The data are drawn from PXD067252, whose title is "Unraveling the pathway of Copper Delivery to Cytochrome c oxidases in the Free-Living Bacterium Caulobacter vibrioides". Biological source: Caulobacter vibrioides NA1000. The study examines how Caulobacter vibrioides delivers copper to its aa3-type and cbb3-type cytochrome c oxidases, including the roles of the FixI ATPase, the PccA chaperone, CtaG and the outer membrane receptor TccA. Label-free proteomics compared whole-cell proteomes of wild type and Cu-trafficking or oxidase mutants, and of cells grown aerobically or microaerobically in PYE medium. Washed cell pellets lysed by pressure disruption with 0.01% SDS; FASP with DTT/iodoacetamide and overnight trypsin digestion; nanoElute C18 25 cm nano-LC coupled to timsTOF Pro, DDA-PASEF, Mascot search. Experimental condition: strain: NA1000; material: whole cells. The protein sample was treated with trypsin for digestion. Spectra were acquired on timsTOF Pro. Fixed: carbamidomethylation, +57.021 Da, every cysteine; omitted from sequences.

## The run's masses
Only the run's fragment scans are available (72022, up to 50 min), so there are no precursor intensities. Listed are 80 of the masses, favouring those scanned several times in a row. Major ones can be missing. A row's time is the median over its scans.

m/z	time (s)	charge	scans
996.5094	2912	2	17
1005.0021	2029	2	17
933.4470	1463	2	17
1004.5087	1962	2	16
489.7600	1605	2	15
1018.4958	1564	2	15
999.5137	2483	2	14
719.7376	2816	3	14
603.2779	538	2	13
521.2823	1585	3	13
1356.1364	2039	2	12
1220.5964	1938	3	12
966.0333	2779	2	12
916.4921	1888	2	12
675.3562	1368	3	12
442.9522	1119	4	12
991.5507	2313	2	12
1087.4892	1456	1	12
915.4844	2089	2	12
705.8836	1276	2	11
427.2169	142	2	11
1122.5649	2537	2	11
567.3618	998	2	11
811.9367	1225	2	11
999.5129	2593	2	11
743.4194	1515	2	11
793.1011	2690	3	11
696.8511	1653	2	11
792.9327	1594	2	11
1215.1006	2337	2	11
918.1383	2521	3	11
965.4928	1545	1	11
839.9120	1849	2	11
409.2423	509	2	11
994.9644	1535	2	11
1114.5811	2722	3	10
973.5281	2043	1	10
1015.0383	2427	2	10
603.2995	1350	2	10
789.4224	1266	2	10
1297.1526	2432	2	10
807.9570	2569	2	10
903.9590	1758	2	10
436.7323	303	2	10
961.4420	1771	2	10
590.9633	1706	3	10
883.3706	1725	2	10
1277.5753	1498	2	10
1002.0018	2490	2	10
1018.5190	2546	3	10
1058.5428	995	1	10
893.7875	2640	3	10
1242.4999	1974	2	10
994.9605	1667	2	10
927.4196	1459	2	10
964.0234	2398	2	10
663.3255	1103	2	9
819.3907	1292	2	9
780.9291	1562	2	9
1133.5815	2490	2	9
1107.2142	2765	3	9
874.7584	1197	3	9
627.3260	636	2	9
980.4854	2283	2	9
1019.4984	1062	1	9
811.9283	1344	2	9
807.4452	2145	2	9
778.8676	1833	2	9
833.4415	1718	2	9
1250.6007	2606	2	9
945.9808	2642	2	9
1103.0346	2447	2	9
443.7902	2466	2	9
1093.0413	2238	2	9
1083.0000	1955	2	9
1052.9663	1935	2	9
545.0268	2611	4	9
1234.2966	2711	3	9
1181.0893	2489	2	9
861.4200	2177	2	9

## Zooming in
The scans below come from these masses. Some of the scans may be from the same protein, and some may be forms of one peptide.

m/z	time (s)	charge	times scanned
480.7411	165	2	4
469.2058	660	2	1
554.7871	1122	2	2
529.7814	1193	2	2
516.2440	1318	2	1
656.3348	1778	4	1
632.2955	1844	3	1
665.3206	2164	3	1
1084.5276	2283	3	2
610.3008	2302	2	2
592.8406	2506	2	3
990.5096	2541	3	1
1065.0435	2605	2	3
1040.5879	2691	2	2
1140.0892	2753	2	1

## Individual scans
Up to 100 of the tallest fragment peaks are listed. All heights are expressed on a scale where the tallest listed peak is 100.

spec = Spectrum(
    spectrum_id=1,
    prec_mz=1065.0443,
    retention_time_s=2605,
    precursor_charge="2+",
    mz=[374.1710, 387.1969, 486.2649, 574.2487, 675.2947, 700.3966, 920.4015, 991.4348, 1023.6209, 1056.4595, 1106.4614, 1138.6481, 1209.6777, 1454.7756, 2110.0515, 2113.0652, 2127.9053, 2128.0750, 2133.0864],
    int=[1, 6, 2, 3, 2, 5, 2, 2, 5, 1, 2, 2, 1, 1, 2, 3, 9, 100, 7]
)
Peptide call: PEFAETSSAADPLITLVPDR
Posterior probability: 90%
From: Cobaltochelatase subunit CobS (CCNA_03115, A0A0H3CCB1)
Ion assignments: 374.1710 -> b3, 387.1969 -> y3, 486.2649 -> y4, 574.2487 -> b5, 675.2947 -> b6, 700.3966 -> y6, 920.4015 -> b9, 991.4348 -> b10, 1023.6209 -> y9, 1106.4614 -> b11, 1138.6481 -> y10, 1209.6777 -> y11, 1454.7756 -> y14

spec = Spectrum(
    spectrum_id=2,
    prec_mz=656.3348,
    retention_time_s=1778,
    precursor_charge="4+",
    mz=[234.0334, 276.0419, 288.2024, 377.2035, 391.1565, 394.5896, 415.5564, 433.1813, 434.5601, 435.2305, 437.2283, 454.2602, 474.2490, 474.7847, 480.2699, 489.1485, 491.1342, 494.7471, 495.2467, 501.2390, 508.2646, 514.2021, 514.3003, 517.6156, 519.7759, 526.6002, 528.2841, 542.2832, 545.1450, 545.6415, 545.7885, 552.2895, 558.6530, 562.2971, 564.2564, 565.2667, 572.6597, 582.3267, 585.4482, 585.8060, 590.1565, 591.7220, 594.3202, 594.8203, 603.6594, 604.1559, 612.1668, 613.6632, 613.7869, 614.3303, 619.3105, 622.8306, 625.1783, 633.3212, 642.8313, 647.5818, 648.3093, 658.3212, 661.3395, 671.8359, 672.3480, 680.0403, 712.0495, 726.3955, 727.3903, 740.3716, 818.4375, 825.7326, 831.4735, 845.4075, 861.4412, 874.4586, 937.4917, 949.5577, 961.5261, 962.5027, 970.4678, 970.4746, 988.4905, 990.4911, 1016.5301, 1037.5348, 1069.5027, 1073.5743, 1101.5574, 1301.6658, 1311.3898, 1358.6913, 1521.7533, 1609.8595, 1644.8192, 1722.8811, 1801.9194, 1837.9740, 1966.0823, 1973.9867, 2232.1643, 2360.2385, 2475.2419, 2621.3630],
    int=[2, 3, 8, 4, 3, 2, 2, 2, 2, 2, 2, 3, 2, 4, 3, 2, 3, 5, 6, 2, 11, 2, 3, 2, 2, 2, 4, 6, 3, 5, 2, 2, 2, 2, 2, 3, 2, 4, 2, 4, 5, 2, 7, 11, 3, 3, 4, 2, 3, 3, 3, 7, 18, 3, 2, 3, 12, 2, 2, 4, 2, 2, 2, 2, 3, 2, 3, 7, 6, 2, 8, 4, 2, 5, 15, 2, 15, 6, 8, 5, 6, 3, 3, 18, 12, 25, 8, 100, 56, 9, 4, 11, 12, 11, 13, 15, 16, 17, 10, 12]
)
Peptide call: FDQTRPGVSLYGGGPEGRPHPEIR
Posterior probability: 99%
From: Alanine racemase (alr, Q9A7Q9)
Ion assignments: 288.2024 -> y2, 391.1565 -> b3, 415.5564 -> y11^3, 434.5601 -> y12^3, 494.7471 -> b9^2, 495.2467 -> b9^2 iso1, 501.2390 -> internal DQTR, 514.3003 -> y4, 542.2832 -> b10-H2O^2, 545.7885 -> y9^2, 585.8060 -> y10-NH3^2, 594.3202 -> y10^2, 622.8306 -> y11^2, 642.8313 -> y12-NH3^2, 648.3093 -> b5, 661.3395 -> b12^2, 861.4412 -> y16^2, 961.5261 -> y8, 970.4746 -> b9-H2O, 988.4905 -> b9, 1073.5743 -> a10, 1101.5574 -> b10, 1301.6658 -> y12, 1358.6913 -> y13, 1521.7533 -> y14, 2232.1643 -> y21, 2360.2385 -> y22, 2475.2419 -> y23

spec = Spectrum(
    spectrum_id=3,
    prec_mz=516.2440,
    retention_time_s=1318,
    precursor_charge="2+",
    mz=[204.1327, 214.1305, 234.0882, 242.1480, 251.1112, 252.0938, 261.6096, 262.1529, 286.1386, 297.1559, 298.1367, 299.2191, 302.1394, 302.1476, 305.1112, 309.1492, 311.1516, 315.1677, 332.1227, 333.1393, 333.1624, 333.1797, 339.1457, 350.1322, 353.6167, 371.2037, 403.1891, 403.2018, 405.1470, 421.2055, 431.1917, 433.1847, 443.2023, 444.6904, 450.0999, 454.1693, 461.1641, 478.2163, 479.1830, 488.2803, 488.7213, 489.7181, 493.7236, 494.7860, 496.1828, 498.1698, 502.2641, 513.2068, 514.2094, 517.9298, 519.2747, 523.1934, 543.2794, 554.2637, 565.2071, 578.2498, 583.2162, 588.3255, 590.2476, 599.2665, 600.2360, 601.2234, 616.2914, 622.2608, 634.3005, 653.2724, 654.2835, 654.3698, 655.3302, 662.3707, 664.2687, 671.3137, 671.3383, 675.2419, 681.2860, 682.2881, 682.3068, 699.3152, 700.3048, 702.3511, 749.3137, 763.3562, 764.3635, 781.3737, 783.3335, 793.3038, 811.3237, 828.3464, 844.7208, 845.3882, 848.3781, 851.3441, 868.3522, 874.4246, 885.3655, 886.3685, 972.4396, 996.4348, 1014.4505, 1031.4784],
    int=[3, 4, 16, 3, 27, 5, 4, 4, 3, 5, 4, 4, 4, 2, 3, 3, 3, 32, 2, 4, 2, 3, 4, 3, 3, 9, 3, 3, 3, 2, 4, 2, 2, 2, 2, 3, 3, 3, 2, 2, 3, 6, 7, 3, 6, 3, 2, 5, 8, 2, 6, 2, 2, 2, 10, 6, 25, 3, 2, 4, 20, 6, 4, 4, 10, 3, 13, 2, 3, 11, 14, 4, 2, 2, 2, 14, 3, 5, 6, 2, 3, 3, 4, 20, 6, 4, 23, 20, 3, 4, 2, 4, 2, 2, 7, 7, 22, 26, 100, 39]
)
Peptide call: none found

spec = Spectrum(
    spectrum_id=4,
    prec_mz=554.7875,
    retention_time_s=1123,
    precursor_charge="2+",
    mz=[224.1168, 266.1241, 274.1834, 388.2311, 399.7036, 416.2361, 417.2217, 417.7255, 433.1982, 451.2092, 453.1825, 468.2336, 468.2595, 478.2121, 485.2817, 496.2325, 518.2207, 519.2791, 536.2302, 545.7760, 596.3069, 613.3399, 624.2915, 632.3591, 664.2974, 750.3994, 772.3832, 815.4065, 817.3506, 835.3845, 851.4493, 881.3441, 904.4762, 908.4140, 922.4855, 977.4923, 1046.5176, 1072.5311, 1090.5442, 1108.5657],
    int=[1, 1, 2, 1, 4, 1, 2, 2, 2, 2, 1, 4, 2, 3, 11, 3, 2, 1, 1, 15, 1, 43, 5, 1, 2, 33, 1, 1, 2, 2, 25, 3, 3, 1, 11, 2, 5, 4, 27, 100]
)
Peptide call: WATHGAPNVR
Posterior probability: 99%
From: Glutamine--fructose-6-phosphate aminotransferase [isomerizing] (glmS, Q9ABV2)
Ion assignments: 266.1241 -> internal HGA, 274.1834 -> y2, 388.2311 -> y3, 417.2217 -> y8-H2O^2, 417.7255 -> y8-H2O^2 iso1, 468.2336 -> a4, 468.2595 -> y4-NH3, 478.2121 -> b4-H2O, 485.2817 -> y4, 496.2325 -> b4, 545.7760 -> parent-H2O^2, 596.3069 -> y6-NH3, 613.3399 -> y6, 624.2915 -> b6, 750.3994 -> y7, 835.3845 -> b8, 851.4493 -> y8, 904.4762 -> y9-H2O, 922.4855 -> y9, 1108.5657 -> parent

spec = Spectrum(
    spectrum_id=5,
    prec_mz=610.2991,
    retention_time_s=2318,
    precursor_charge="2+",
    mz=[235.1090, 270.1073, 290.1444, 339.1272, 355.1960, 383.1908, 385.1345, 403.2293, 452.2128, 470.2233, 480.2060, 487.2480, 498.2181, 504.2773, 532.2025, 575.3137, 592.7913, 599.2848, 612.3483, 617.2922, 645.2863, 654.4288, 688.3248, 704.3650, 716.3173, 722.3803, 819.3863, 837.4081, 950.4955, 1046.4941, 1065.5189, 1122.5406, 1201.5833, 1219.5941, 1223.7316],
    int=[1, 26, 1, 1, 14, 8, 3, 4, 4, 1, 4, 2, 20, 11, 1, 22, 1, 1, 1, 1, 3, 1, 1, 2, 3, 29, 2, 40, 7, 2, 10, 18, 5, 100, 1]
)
Peptide call: PGDIDFATLDR
Posterior probability: 99%
From: Glutamine--fructose-6-phosphate aminotransferase [isomerizing] (glmS, Q9ABV2)
Ion assignments: 270.1073 -> b3, 290.1444 -> y2, 355.1960 -> a4, 383.1908 -> b4, 403.2293 -> y3, 470.2233 -> a5, 480.2060 -> b5-H2O, 487.2480 -> y4-NH3, 498.2181 -> b5, 504.2773 -> y4, 575.3137 -> y5, 617.2922 -> a6, 645.2863 -> b6, 688.3248 -> a7, 704.3650 -> y6-H2O, 716.3173 -> b7, 722.3803 -> y6, 837.4081 -> y7, 950.4955 -> y8, 1065.5189 -> y9, 1122.5406 -> y10, 1219.5941 -> parent

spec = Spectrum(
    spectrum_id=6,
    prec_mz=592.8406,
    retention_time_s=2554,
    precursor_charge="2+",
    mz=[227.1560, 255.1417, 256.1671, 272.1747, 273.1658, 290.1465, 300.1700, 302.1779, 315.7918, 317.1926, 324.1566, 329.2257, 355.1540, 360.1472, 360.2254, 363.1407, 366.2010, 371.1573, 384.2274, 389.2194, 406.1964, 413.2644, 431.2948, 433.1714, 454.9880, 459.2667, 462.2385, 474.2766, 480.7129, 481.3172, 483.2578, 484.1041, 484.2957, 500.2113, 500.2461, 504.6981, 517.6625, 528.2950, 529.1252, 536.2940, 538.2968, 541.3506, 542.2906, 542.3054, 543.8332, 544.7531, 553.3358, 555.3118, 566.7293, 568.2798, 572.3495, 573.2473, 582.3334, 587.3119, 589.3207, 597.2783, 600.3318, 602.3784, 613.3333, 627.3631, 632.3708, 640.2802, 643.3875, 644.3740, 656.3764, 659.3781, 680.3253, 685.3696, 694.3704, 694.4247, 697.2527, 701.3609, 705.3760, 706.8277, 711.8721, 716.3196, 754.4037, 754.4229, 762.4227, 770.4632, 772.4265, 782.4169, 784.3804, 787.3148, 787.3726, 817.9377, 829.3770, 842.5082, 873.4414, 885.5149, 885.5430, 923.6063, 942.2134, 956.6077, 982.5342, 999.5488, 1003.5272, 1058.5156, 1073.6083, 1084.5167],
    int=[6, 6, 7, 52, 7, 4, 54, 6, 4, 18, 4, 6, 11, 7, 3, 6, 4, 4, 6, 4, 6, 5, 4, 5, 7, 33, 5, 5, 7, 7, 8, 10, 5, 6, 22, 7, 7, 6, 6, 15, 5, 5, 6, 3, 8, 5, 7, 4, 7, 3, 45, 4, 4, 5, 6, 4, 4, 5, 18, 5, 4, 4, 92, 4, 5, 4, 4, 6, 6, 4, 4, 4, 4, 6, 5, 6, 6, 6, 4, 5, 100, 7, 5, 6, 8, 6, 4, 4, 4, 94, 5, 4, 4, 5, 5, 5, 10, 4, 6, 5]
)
Peptide call: LWIEAIAAAAR
Posterior probability: 99%
From: TetR-family transcriptional regulator (CCNA_02969, A0A0H3CDK4)
Ion assignments: 256.1671 -> internal AIA, 272.1747 -> a2, 300.1700 -> b2, 317.1926 -> y3, 459.2667 -> y5, 500.2461 -> internal WIEA, 542.2906 -> b4, 572.3495 -> y6, 613.3333 -> b5, 643.3875 -> y7, 754.4229 -> y8-H2O, 772.4265 -> y8, 885.5149 -> y9

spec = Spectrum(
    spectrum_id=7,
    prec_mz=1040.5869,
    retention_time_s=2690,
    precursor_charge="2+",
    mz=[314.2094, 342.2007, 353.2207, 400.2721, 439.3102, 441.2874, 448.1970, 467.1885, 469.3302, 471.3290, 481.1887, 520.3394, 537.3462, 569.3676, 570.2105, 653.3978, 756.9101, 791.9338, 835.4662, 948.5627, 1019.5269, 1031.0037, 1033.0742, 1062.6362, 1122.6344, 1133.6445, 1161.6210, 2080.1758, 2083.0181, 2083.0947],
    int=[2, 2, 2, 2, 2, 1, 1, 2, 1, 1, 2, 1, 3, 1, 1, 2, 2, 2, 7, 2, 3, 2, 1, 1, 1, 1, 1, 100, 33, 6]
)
Peptide call: VITALAEHLLSTGLSQASLR
Posterior probability: 90%
From: TetR-family transcriptional regulator (CCNA_02969, A0A0H3CDK4)
Ion assignments: 314.2094 -> b3, 569.3676 -> b6, 791.9338 -> y15^2, 835.4662 -> b8, 948.5627 -> b9, 2080.1758 -> parent

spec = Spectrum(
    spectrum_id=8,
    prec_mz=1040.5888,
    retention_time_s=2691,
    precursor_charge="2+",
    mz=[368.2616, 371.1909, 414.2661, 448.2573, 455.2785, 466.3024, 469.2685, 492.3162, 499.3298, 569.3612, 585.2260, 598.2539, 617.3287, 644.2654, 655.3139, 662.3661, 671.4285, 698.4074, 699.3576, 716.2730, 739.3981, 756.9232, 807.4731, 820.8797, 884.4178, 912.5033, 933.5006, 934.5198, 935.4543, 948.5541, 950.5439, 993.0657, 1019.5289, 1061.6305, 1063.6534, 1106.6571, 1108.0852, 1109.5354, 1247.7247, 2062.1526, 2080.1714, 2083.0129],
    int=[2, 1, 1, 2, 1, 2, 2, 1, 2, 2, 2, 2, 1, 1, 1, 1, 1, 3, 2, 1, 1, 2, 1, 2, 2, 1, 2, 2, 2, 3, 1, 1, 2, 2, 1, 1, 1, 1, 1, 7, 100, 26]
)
Peptide call: VITALAEHLLSTGLSQASLR
Posterior probability: 90%
From: TetR-family transcriptional regulator (CCNA_02969, A0A0H3CDK4)
Ion assignments: 569.3612 -> b6, 698.4074 -> b7, 934.5198 -> y18^2, 948.5541 -> b9, 1019.5289 -> y10, 1061.6305 -> b10, 2080.1714 -> parent

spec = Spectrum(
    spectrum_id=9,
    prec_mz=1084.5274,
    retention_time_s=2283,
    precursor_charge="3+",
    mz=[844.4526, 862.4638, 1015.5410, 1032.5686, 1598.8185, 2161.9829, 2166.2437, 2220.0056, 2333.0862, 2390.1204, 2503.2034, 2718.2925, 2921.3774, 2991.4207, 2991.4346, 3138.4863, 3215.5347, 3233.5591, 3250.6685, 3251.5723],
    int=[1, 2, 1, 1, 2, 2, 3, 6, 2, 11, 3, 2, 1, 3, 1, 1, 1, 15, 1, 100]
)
Peptide call: LFATTNTIGLGDTTGLYHGTQQINQGQMDR
Posterior probability: 60%
Alternative assignments: none of these, probability 40%
From: Cobaltochelatase subunit CobS (CCNA_03115, A0A0H3CCB1), if the peptide is right
Ion assignments: 844.4526 -> b8-H2O, 862.4638 -> b8, 1015.5410 -> b10-NH3, 1032.5686 -> b10, 2220.0056 -> y20, 2333.0862 -> y21, 2390.1204 -> y22, 2503.2034 -> y23, 2718.2925 -> y25, 2991.4207 -> y28, 3138.4863 -> y29, 3251.5723 -> parent

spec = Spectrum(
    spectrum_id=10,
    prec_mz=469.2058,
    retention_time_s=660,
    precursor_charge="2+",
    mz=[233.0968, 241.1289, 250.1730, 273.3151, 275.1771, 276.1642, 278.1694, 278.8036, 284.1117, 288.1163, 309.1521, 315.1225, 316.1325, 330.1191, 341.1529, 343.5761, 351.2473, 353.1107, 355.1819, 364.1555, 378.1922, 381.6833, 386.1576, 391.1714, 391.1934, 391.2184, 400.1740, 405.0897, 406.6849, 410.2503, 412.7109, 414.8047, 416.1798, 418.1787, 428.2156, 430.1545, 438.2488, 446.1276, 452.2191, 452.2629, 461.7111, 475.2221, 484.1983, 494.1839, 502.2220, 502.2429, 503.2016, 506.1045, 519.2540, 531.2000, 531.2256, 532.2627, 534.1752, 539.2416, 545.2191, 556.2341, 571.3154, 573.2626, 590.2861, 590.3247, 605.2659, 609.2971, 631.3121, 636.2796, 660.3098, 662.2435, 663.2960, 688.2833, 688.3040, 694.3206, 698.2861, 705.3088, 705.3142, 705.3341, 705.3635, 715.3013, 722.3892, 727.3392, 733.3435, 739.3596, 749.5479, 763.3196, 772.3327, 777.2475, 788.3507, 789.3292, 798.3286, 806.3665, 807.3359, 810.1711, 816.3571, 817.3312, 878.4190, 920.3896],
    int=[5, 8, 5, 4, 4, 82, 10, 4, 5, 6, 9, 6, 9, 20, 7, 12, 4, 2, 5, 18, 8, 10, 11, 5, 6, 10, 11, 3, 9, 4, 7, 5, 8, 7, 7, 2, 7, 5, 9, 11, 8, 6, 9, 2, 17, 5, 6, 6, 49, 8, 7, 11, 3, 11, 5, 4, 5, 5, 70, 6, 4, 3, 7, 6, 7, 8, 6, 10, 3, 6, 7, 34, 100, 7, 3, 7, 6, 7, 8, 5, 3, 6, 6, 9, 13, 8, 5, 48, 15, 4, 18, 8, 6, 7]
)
Peptide call: MTDAQDTR
Posterior probability: 99%
From: Alanine racemase (alr, Q9A7Q9)
Ion assignments: 233.0968 -> b2, 276.1642 -> y2, 288.1163 -> internal TDA, 391.1934 -> y3, 416.1798 -> internal TDAQ, 430.1545 -> internal DAQD, 502.2220 -> y4-NH3, 519.2540 -> y4, 573.2626 -> y5-NH3, 590.2861 -> y5, 662.2435 -> b6, 688.2833 -> y6-NH3, 705.3142 -> y6, 788.3507 -> y7-H2O, 789.3292 -> y7-NH3, 806.3665 -> y7

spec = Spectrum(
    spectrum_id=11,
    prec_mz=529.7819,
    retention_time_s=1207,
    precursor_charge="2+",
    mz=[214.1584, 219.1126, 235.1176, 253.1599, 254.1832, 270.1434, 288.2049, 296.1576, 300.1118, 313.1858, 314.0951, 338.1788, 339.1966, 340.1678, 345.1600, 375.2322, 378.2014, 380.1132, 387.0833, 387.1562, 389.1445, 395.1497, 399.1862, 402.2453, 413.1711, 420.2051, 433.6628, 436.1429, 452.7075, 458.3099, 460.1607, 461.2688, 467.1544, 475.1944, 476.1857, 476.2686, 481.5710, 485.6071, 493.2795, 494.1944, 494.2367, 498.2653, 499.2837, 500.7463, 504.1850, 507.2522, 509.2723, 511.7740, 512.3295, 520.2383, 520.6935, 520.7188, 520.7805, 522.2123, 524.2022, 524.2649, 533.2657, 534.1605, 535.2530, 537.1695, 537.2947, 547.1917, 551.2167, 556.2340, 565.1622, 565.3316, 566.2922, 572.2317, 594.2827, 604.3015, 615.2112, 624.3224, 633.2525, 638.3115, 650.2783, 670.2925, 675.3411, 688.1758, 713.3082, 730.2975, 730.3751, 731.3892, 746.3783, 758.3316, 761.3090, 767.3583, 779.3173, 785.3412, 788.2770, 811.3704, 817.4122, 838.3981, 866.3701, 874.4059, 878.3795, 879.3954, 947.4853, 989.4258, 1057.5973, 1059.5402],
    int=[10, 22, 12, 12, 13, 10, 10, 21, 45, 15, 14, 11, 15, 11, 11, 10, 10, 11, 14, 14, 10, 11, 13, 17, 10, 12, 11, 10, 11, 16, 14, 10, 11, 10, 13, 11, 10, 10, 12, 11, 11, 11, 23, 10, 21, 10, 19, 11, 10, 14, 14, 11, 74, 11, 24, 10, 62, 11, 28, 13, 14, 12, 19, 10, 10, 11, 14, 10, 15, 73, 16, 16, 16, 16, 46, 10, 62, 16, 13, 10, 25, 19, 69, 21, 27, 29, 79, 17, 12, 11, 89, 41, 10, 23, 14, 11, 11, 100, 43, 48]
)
Peptide call: QLAAAAGVSDR
Posterior probability: 99%
From: TetR-family transcriptional regulator (CCNA_02969, A0A0H3CDK4)
Ion assignments: 296.1576 -> b3-NH3, 313.1858 -> b3, 509.2723 -> b6-NH3, 520.7805 -> parent-H2O^2, 533.2657 -> y5, 566.2922 -> b7-NH3, 604.3015 -> y6, 675.3411 -> y7, 746.3783 -> y8, 817.4122 -> y9

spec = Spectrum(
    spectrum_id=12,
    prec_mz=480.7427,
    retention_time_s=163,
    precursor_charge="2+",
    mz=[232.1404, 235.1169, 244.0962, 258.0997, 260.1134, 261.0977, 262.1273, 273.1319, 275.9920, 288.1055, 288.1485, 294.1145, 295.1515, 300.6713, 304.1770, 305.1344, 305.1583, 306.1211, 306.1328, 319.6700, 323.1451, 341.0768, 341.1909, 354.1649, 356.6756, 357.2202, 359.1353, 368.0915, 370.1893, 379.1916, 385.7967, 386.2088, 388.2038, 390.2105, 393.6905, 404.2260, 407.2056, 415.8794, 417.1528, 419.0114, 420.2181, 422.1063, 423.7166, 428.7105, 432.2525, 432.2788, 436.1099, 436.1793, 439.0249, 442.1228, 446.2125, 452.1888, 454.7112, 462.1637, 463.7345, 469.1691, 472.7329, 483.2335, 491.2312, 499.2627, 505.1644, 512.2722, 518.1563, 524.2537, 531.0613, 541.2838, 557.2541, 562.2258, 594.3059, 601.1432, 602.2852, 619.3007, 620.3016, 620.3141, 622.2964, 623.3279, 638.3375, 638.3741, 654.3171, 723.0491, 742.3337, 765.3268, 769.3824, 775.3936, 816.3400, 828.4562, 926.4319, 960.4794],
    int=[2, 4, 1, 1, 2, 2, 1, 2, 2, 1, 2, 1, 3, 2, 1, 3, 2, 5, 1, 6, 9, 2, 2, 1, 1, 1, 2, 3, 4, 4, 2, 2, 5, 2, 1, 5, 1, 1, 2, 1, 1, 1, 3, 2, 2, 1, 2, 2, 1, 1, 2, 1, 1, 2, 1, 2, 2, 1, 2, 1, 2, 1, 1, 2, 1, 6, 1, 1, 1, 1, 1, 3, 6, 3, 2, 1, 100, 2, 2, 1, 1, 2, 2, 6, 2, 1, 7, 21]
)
Peptide call: NAHPHTAGR
Posterior probability: 99%
From: Glutamine--fructose-6-phosphate aminotransferase [isomerizing] (glmS, Q9ABV2)
Ion assignments: 232.1404 -> y2, 235.1169 -> internal HP, 295.1515 -> a3, 305.1344 -> b3-H2O, 306.1211 -> b3-NH3, 319.6700 -> y6^2, 323.1451 -> b3, 379.1916 -> y7-H2O^2, 386.2088 -> y4-H2O, 388.2038 -> y7^2, 393.6905 -> b8^2, 404.2260 -> y4, 407.2056 -> internal PHTA, 423.7166 -> y8^2, 524.2537 -> y5-NH3, 541.2838 -> y5, 557.2541 -> b5, 620.3141 -> y6-H2O, 638.3375 -> y6, 775.3936 -> y7, 960.4794 -> parent

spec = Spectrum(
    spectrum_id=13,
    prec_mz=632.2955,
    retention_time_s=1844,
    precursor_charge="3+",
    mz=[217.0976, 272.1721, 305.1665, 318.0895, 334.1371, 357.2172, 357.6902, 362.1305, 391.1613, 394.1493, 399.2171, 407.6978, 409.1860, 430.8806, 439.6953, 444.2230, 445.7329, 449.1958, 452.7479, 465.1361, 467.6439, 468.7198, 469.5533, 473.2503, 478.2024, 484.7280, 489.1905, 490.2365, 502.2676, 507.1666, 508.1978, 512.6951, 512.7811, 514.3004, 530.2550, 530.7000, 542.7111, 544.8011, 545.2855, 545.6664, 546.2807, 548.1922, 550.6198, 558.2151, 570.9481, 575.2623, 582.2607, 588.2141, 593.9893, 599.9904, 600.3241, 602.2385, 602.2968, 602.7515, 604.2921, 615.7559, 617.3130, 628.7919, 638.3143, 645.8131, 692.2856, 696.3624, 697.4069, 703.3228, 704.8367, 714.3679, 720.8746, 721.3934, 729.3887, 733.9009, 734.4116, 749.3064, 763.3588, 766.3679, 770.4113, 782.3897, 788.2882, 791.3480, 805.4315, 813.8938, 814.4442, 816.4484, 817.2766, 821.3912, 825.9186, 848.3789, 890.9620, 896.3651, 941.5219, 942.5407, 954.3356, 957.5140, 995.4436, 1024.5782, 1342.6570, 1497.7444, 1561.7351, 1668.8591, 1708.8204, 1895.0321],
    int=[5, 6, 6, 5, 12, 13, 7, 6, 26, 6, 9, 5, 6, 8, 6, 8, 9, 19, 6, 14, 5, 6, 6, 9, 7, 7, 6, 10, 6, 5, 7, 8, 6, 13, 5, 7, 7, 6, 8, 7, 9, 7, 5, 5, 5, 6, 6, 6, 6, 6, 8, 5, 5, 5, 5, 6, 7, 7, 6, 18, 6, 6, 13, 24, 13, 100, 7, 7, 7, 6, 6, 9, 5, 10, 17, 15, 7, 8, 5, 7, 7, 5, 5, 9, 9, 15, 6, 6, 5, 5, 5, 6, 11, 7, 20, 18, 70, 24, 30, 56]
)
Peptide call: DAFGVDSDM[+15.9949]KVPAFSHR
Posterior probability: 99%
From: Cobaltochelatase subunit CobS (CCNA_03115, A0A0H3CCB1)
Ion assignments: 318.0895 -> internal DSD, 334.1371 -> b3, 357.6902 -> y6^2, 391.1613 -> b4, 399.2171 -> y3, 490.2365 -> b5, 546.2807 -> y4, 582.2607 -> b11-H2O^2, 602.2968 -> y10^2, 617.3130 -> y5, 645.8131 -> y11^2, 692.2856 -> b7, 696.3624 -> y6-H2O, 703.3228 -> y12^2, 714.3679 -> y6, 941.5219 -> y8, 954.3356 -> b9, 1497.7444 -> y14-CH4SO, 1561.7351 -> y14, 1708.8204 -> y15

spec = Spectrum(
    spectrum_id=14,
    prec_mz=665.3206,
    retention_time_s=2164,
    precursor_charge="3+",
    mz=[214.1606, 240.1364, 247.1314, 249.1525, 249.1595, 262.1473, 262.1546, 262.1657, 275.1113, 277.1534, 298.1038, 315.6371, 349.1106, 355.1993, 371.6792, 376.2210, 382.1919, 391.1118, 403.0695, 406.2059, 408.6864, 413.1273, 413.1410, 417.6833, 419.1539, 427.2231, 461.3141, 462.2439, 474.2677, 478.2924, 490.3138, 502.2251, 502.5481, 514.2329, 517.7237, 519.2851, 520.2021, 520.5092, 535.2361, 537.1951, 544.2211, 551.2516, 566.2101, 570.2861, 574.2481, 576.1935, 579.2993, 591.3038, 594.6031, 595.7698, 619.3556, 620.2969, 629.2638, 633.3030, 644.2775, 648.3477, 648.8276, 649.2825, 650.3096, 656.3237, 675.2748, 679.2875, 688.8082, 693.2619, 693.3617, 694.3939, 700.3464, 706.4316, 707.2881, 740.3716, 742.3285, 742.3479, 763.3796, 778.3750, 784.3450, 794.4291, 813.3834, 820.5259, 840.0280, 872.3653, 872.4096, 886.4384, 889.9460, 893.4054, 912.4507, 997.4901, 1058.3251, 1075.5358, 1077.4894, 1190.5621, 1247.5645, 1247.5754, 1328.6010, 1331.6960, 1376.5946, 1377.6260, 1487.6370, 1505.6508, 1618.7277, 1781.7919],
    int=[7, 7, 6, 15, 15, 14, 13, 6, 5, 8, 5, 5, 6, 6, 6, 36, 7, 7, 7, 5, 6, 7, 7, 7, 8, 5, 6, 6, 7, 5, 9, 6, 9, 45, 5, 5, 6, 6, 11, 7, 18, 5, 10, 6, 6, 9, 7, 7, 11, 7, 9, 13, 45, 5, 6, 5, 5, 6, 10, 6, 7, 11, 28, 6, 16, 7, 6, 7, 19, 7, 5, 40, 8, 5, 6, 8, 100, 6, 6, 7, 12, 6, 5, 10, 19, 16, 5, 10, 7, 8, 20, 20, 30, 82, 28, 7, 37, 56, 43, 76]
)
Peptide call: VIYLEEGDYVALDHDSR
Posterior probability: 99%
From: Glutamine--fructose-6-phosphate aminotransferase [isomerizing] (glmS, Q9ABV2)
Ion assignments: 249.1595 -> internal IY-CO, 262.1546 -> y2, 277.1534 -> internal IY, 371.6792 -> y6^2, 376.2210 -> b3, 514.2329 -> y4, 519.2851 -> internal IYLE, 535.2361 -> internal YLEE, 594.6031 -> y15^3, 595.7698 -> y10^2, 629.2638 -> y5, 688.8082 -> y12^2, 742.3479 -> y6, 813.3834 -> y7, 912.4507 -> y8, 1075.5358 -> y9, 1190.5621 -> y10, 1247.5645 -> y11, 1376.5946 -> y12, 1487.6370 -> y13-H2O, 1505.6508 -> y13, 1618.7277 -> y14, 1781.7919 -> y15

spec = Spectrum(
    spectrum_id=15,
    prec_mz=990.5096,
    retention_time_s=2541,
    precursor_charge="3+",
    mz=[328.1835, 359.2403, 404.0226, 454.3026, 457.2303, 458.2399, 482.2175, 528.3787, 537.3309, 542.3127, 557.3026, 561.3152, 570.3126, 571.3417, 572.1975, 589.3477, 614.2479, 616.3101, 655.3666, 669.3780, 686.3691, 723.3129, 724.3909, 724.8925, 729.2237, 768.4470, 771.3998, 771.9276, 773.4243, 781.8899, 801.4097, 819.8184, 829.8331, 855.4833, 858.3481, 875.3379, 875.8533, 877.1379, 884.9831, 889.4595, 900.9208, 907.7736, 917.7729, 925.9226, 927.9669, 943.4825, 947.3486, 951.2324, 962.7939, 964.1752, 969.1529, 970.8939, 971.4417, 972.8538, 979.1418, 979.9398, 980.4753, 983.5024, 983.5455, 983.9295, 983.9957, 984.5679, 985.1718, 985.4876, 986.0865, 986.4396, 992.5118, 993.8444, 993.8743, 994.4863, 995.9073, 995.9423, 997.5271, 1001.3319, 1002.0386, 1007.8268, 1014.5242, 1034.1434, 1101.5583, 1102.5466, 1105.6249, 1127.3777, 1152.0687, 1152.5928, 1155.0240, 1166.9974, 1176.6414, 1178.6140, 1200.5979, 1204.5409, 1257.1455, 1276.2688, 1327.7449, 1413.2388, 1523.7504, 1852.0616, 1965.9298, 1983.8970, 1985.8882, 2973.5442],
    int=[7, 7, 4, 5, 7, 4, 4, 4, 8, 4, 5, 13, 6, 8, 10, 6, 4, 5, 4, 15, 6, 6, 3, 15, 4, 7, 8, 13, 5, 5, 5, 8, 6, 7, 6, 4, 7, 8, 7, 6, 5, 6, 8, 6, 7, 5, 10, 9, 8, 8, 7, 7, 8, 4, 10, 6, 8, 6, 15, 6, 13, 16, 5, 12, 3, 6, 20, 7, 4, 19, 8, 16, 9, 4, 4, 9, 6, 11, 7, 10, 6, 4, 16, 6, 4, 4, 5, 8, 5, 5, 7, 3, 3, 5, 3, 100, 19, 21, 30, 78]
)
Peptide call: LDVELVVSHLACADTPEHPLNATQLAR
Posterior probability: 90%
From: Alanine racemase (alr, Q9A7Q9)
Ion assignments: 328.1835 -> b3, 359.2403 -> y3, 457.2303 -> b4, 542.3127 -> a5, 570.3126 -> b5, 669.3780 -> b6, 724.3909 -> y13^2, 768.4470 -> b7, 773.4243 -> y7, 781.8899 -> y14^2, 855.4833 -> b8, 980.4753 -> y18-H2O^2, 983.5455 -> y9, 1101.5583 -> y20^2, 1105.6249 -> b10, 1176.6414 -> b11, 1200.5979 -> y22^2, 1257.1455 -> y23^2

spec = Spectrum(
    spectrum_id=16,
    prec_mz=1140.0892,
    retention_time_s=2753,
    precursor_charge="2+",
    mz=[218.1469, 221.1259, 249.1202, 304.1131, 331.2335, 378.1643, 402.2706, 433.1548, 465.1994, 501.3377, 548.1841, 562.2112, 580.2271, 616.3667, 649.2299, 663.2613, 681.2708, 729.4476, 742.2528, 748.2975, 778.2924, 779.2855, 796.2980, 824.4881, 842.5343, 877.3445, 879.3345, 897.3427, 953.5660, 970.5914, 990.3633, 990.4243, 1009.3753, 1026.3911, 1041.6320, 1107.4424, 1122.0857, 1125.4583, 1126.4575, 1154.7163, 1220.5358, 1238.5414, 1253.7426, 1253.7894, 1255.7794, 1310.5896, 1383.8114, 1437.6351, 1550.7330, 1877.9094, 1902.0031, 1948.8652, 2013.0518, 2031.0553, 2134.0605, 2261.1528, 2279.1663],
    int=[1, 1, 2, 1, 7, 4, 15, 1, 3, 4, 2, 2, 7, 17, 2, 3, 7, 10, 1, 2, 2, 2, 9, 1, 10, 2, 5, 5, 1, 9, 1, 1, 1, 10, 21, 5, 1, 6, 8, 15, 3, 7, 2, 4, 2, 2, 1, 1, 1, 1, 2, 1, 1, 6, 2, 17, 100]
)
Peptide call: TFESDTDTEVIAQLIDVALAK
Posterior probability: 99%
From: Glutamine--fructose-6-phosphate aminotransferase [isomerizing] (glmS, Q9ABV2)
Ion assignments: 218.1469 -> y2, 221.1259 -> a2, 249.1202 -> b2, 304.1131 -> internal SDT, 331.2335 -> y3, 378.1643 -> b3, 402.2706 -> y4, 433.1548 -> internal ESDT, 465.1994 -> b4, 501.3377 -> y5, 562.2112 -> b5-H2O, 580.2271 -> b5, 616.3667 -> y6, 663.2613 -> b6-H2O, 681.2708 -> b6, 729.4476 -> y7, 778.2924 -> b7-H2O, 796.2980 -> b7, 842.5343 -> y8, 879.3345 -> b8-H2O, 897.3427 -> b8, 953.5660 -> y9-NH3, 970.5914 -> y9, 1026.3911 -> b9, 1041.6320 -> y10, 1107.4424 -> b10-H2O, 1125.4583 -> b10, 1126.4575 -> b10 iso1, 1154.7163 -> y11, 1220.5358 -> b11-H2O, 1238.5414 -> b11, 1253.7894 -> y12, 1437.6351 -> b13, 1550.7330 -> b14, 1877.9094 -> b17, 1902.0031 -> y18, 2013.0518 -> y19-H2O, 2031.0553 -> y19, 2279.1663 -> parent

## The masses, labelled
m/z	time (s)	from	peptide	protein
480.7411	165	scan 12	NAHPHTAGR	glmS
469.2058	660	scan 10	MTDAQDTR	alr
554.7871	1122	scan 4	WATHGAPNVR	glmS
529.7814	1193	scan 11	QLAAAAGVSDR	TetR-family transcriptional regulator (A0A0H3CDK4)
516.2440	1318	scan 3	unassigned	-
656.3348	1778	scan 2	FDQTRPGVSLYGGGPEGRPHPEIR	alr
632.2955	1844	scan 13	DAFGVDSDM[+15.9949]KVPAFSHR	Cobaltochelatase subunit CobS (A0A0H3CCB1)
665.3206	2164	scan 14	VIYLEEGDYVALDHDSR	glmS
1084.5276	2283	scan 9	LFATTNTIGLGDTTGLYHGTQQINQGQMDR (uncertain)	Cobaltochelatase subunit CobS (A0A0H3CCB1), if the peptide is right
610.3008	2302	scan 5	PGDIDFATLDR	glmS
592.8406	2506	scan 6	LWIEAIAAAAR	TetR-family transcriptional regulator (A0A0H3CDK4)
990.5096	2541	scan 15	LDVELVVSHLACADTPEHPLNATQLAR	alr
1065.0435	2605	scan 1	PEFAETSSAADPLITLVPDR	Cobaltochelatase subunit CobS (A0A0H3CCB1)
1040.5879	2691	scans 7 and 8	VITALAEHLLSTGLSQASLR	TetR-family transcriptional regulator (A0A0H3CDK4)
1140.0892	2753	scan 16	TFESDTDTEVIAQLIDVALAK	glmS

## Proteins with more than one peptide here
- Scans 1 and 13: 2 peptides of Cobaltochelatase subunit CobS (CCNA_03115, A0A0H3CCB1). These scans cover residues 2-21 and 27-43 of its 336 residues. Scan 9 may belong here too.
- Scans 2, 10 and 15: 3 peptides of Alanine racemase (alr, Q9A7Q9). These scans cover residues 1-8, 156-182 and 211-234 of its 364 residues.
- Scans 4, 5, 12, 14 and 16: 5 peptides of Glutamine--fructose-6-phosphate aminotransferase [isomerizing] (glmS, Q9ABV2). These scans cover residues 74-92, 117-137, 203-219 and 281-291 of its 606 residues.
- Scans 6, 7, 8 and 11: 3 peptides of TetR-family transcriptional regulator (CCNA_02969, A0A0H3CDK4). These scans cover residues 11-41 and 103-113 of its 184 residues.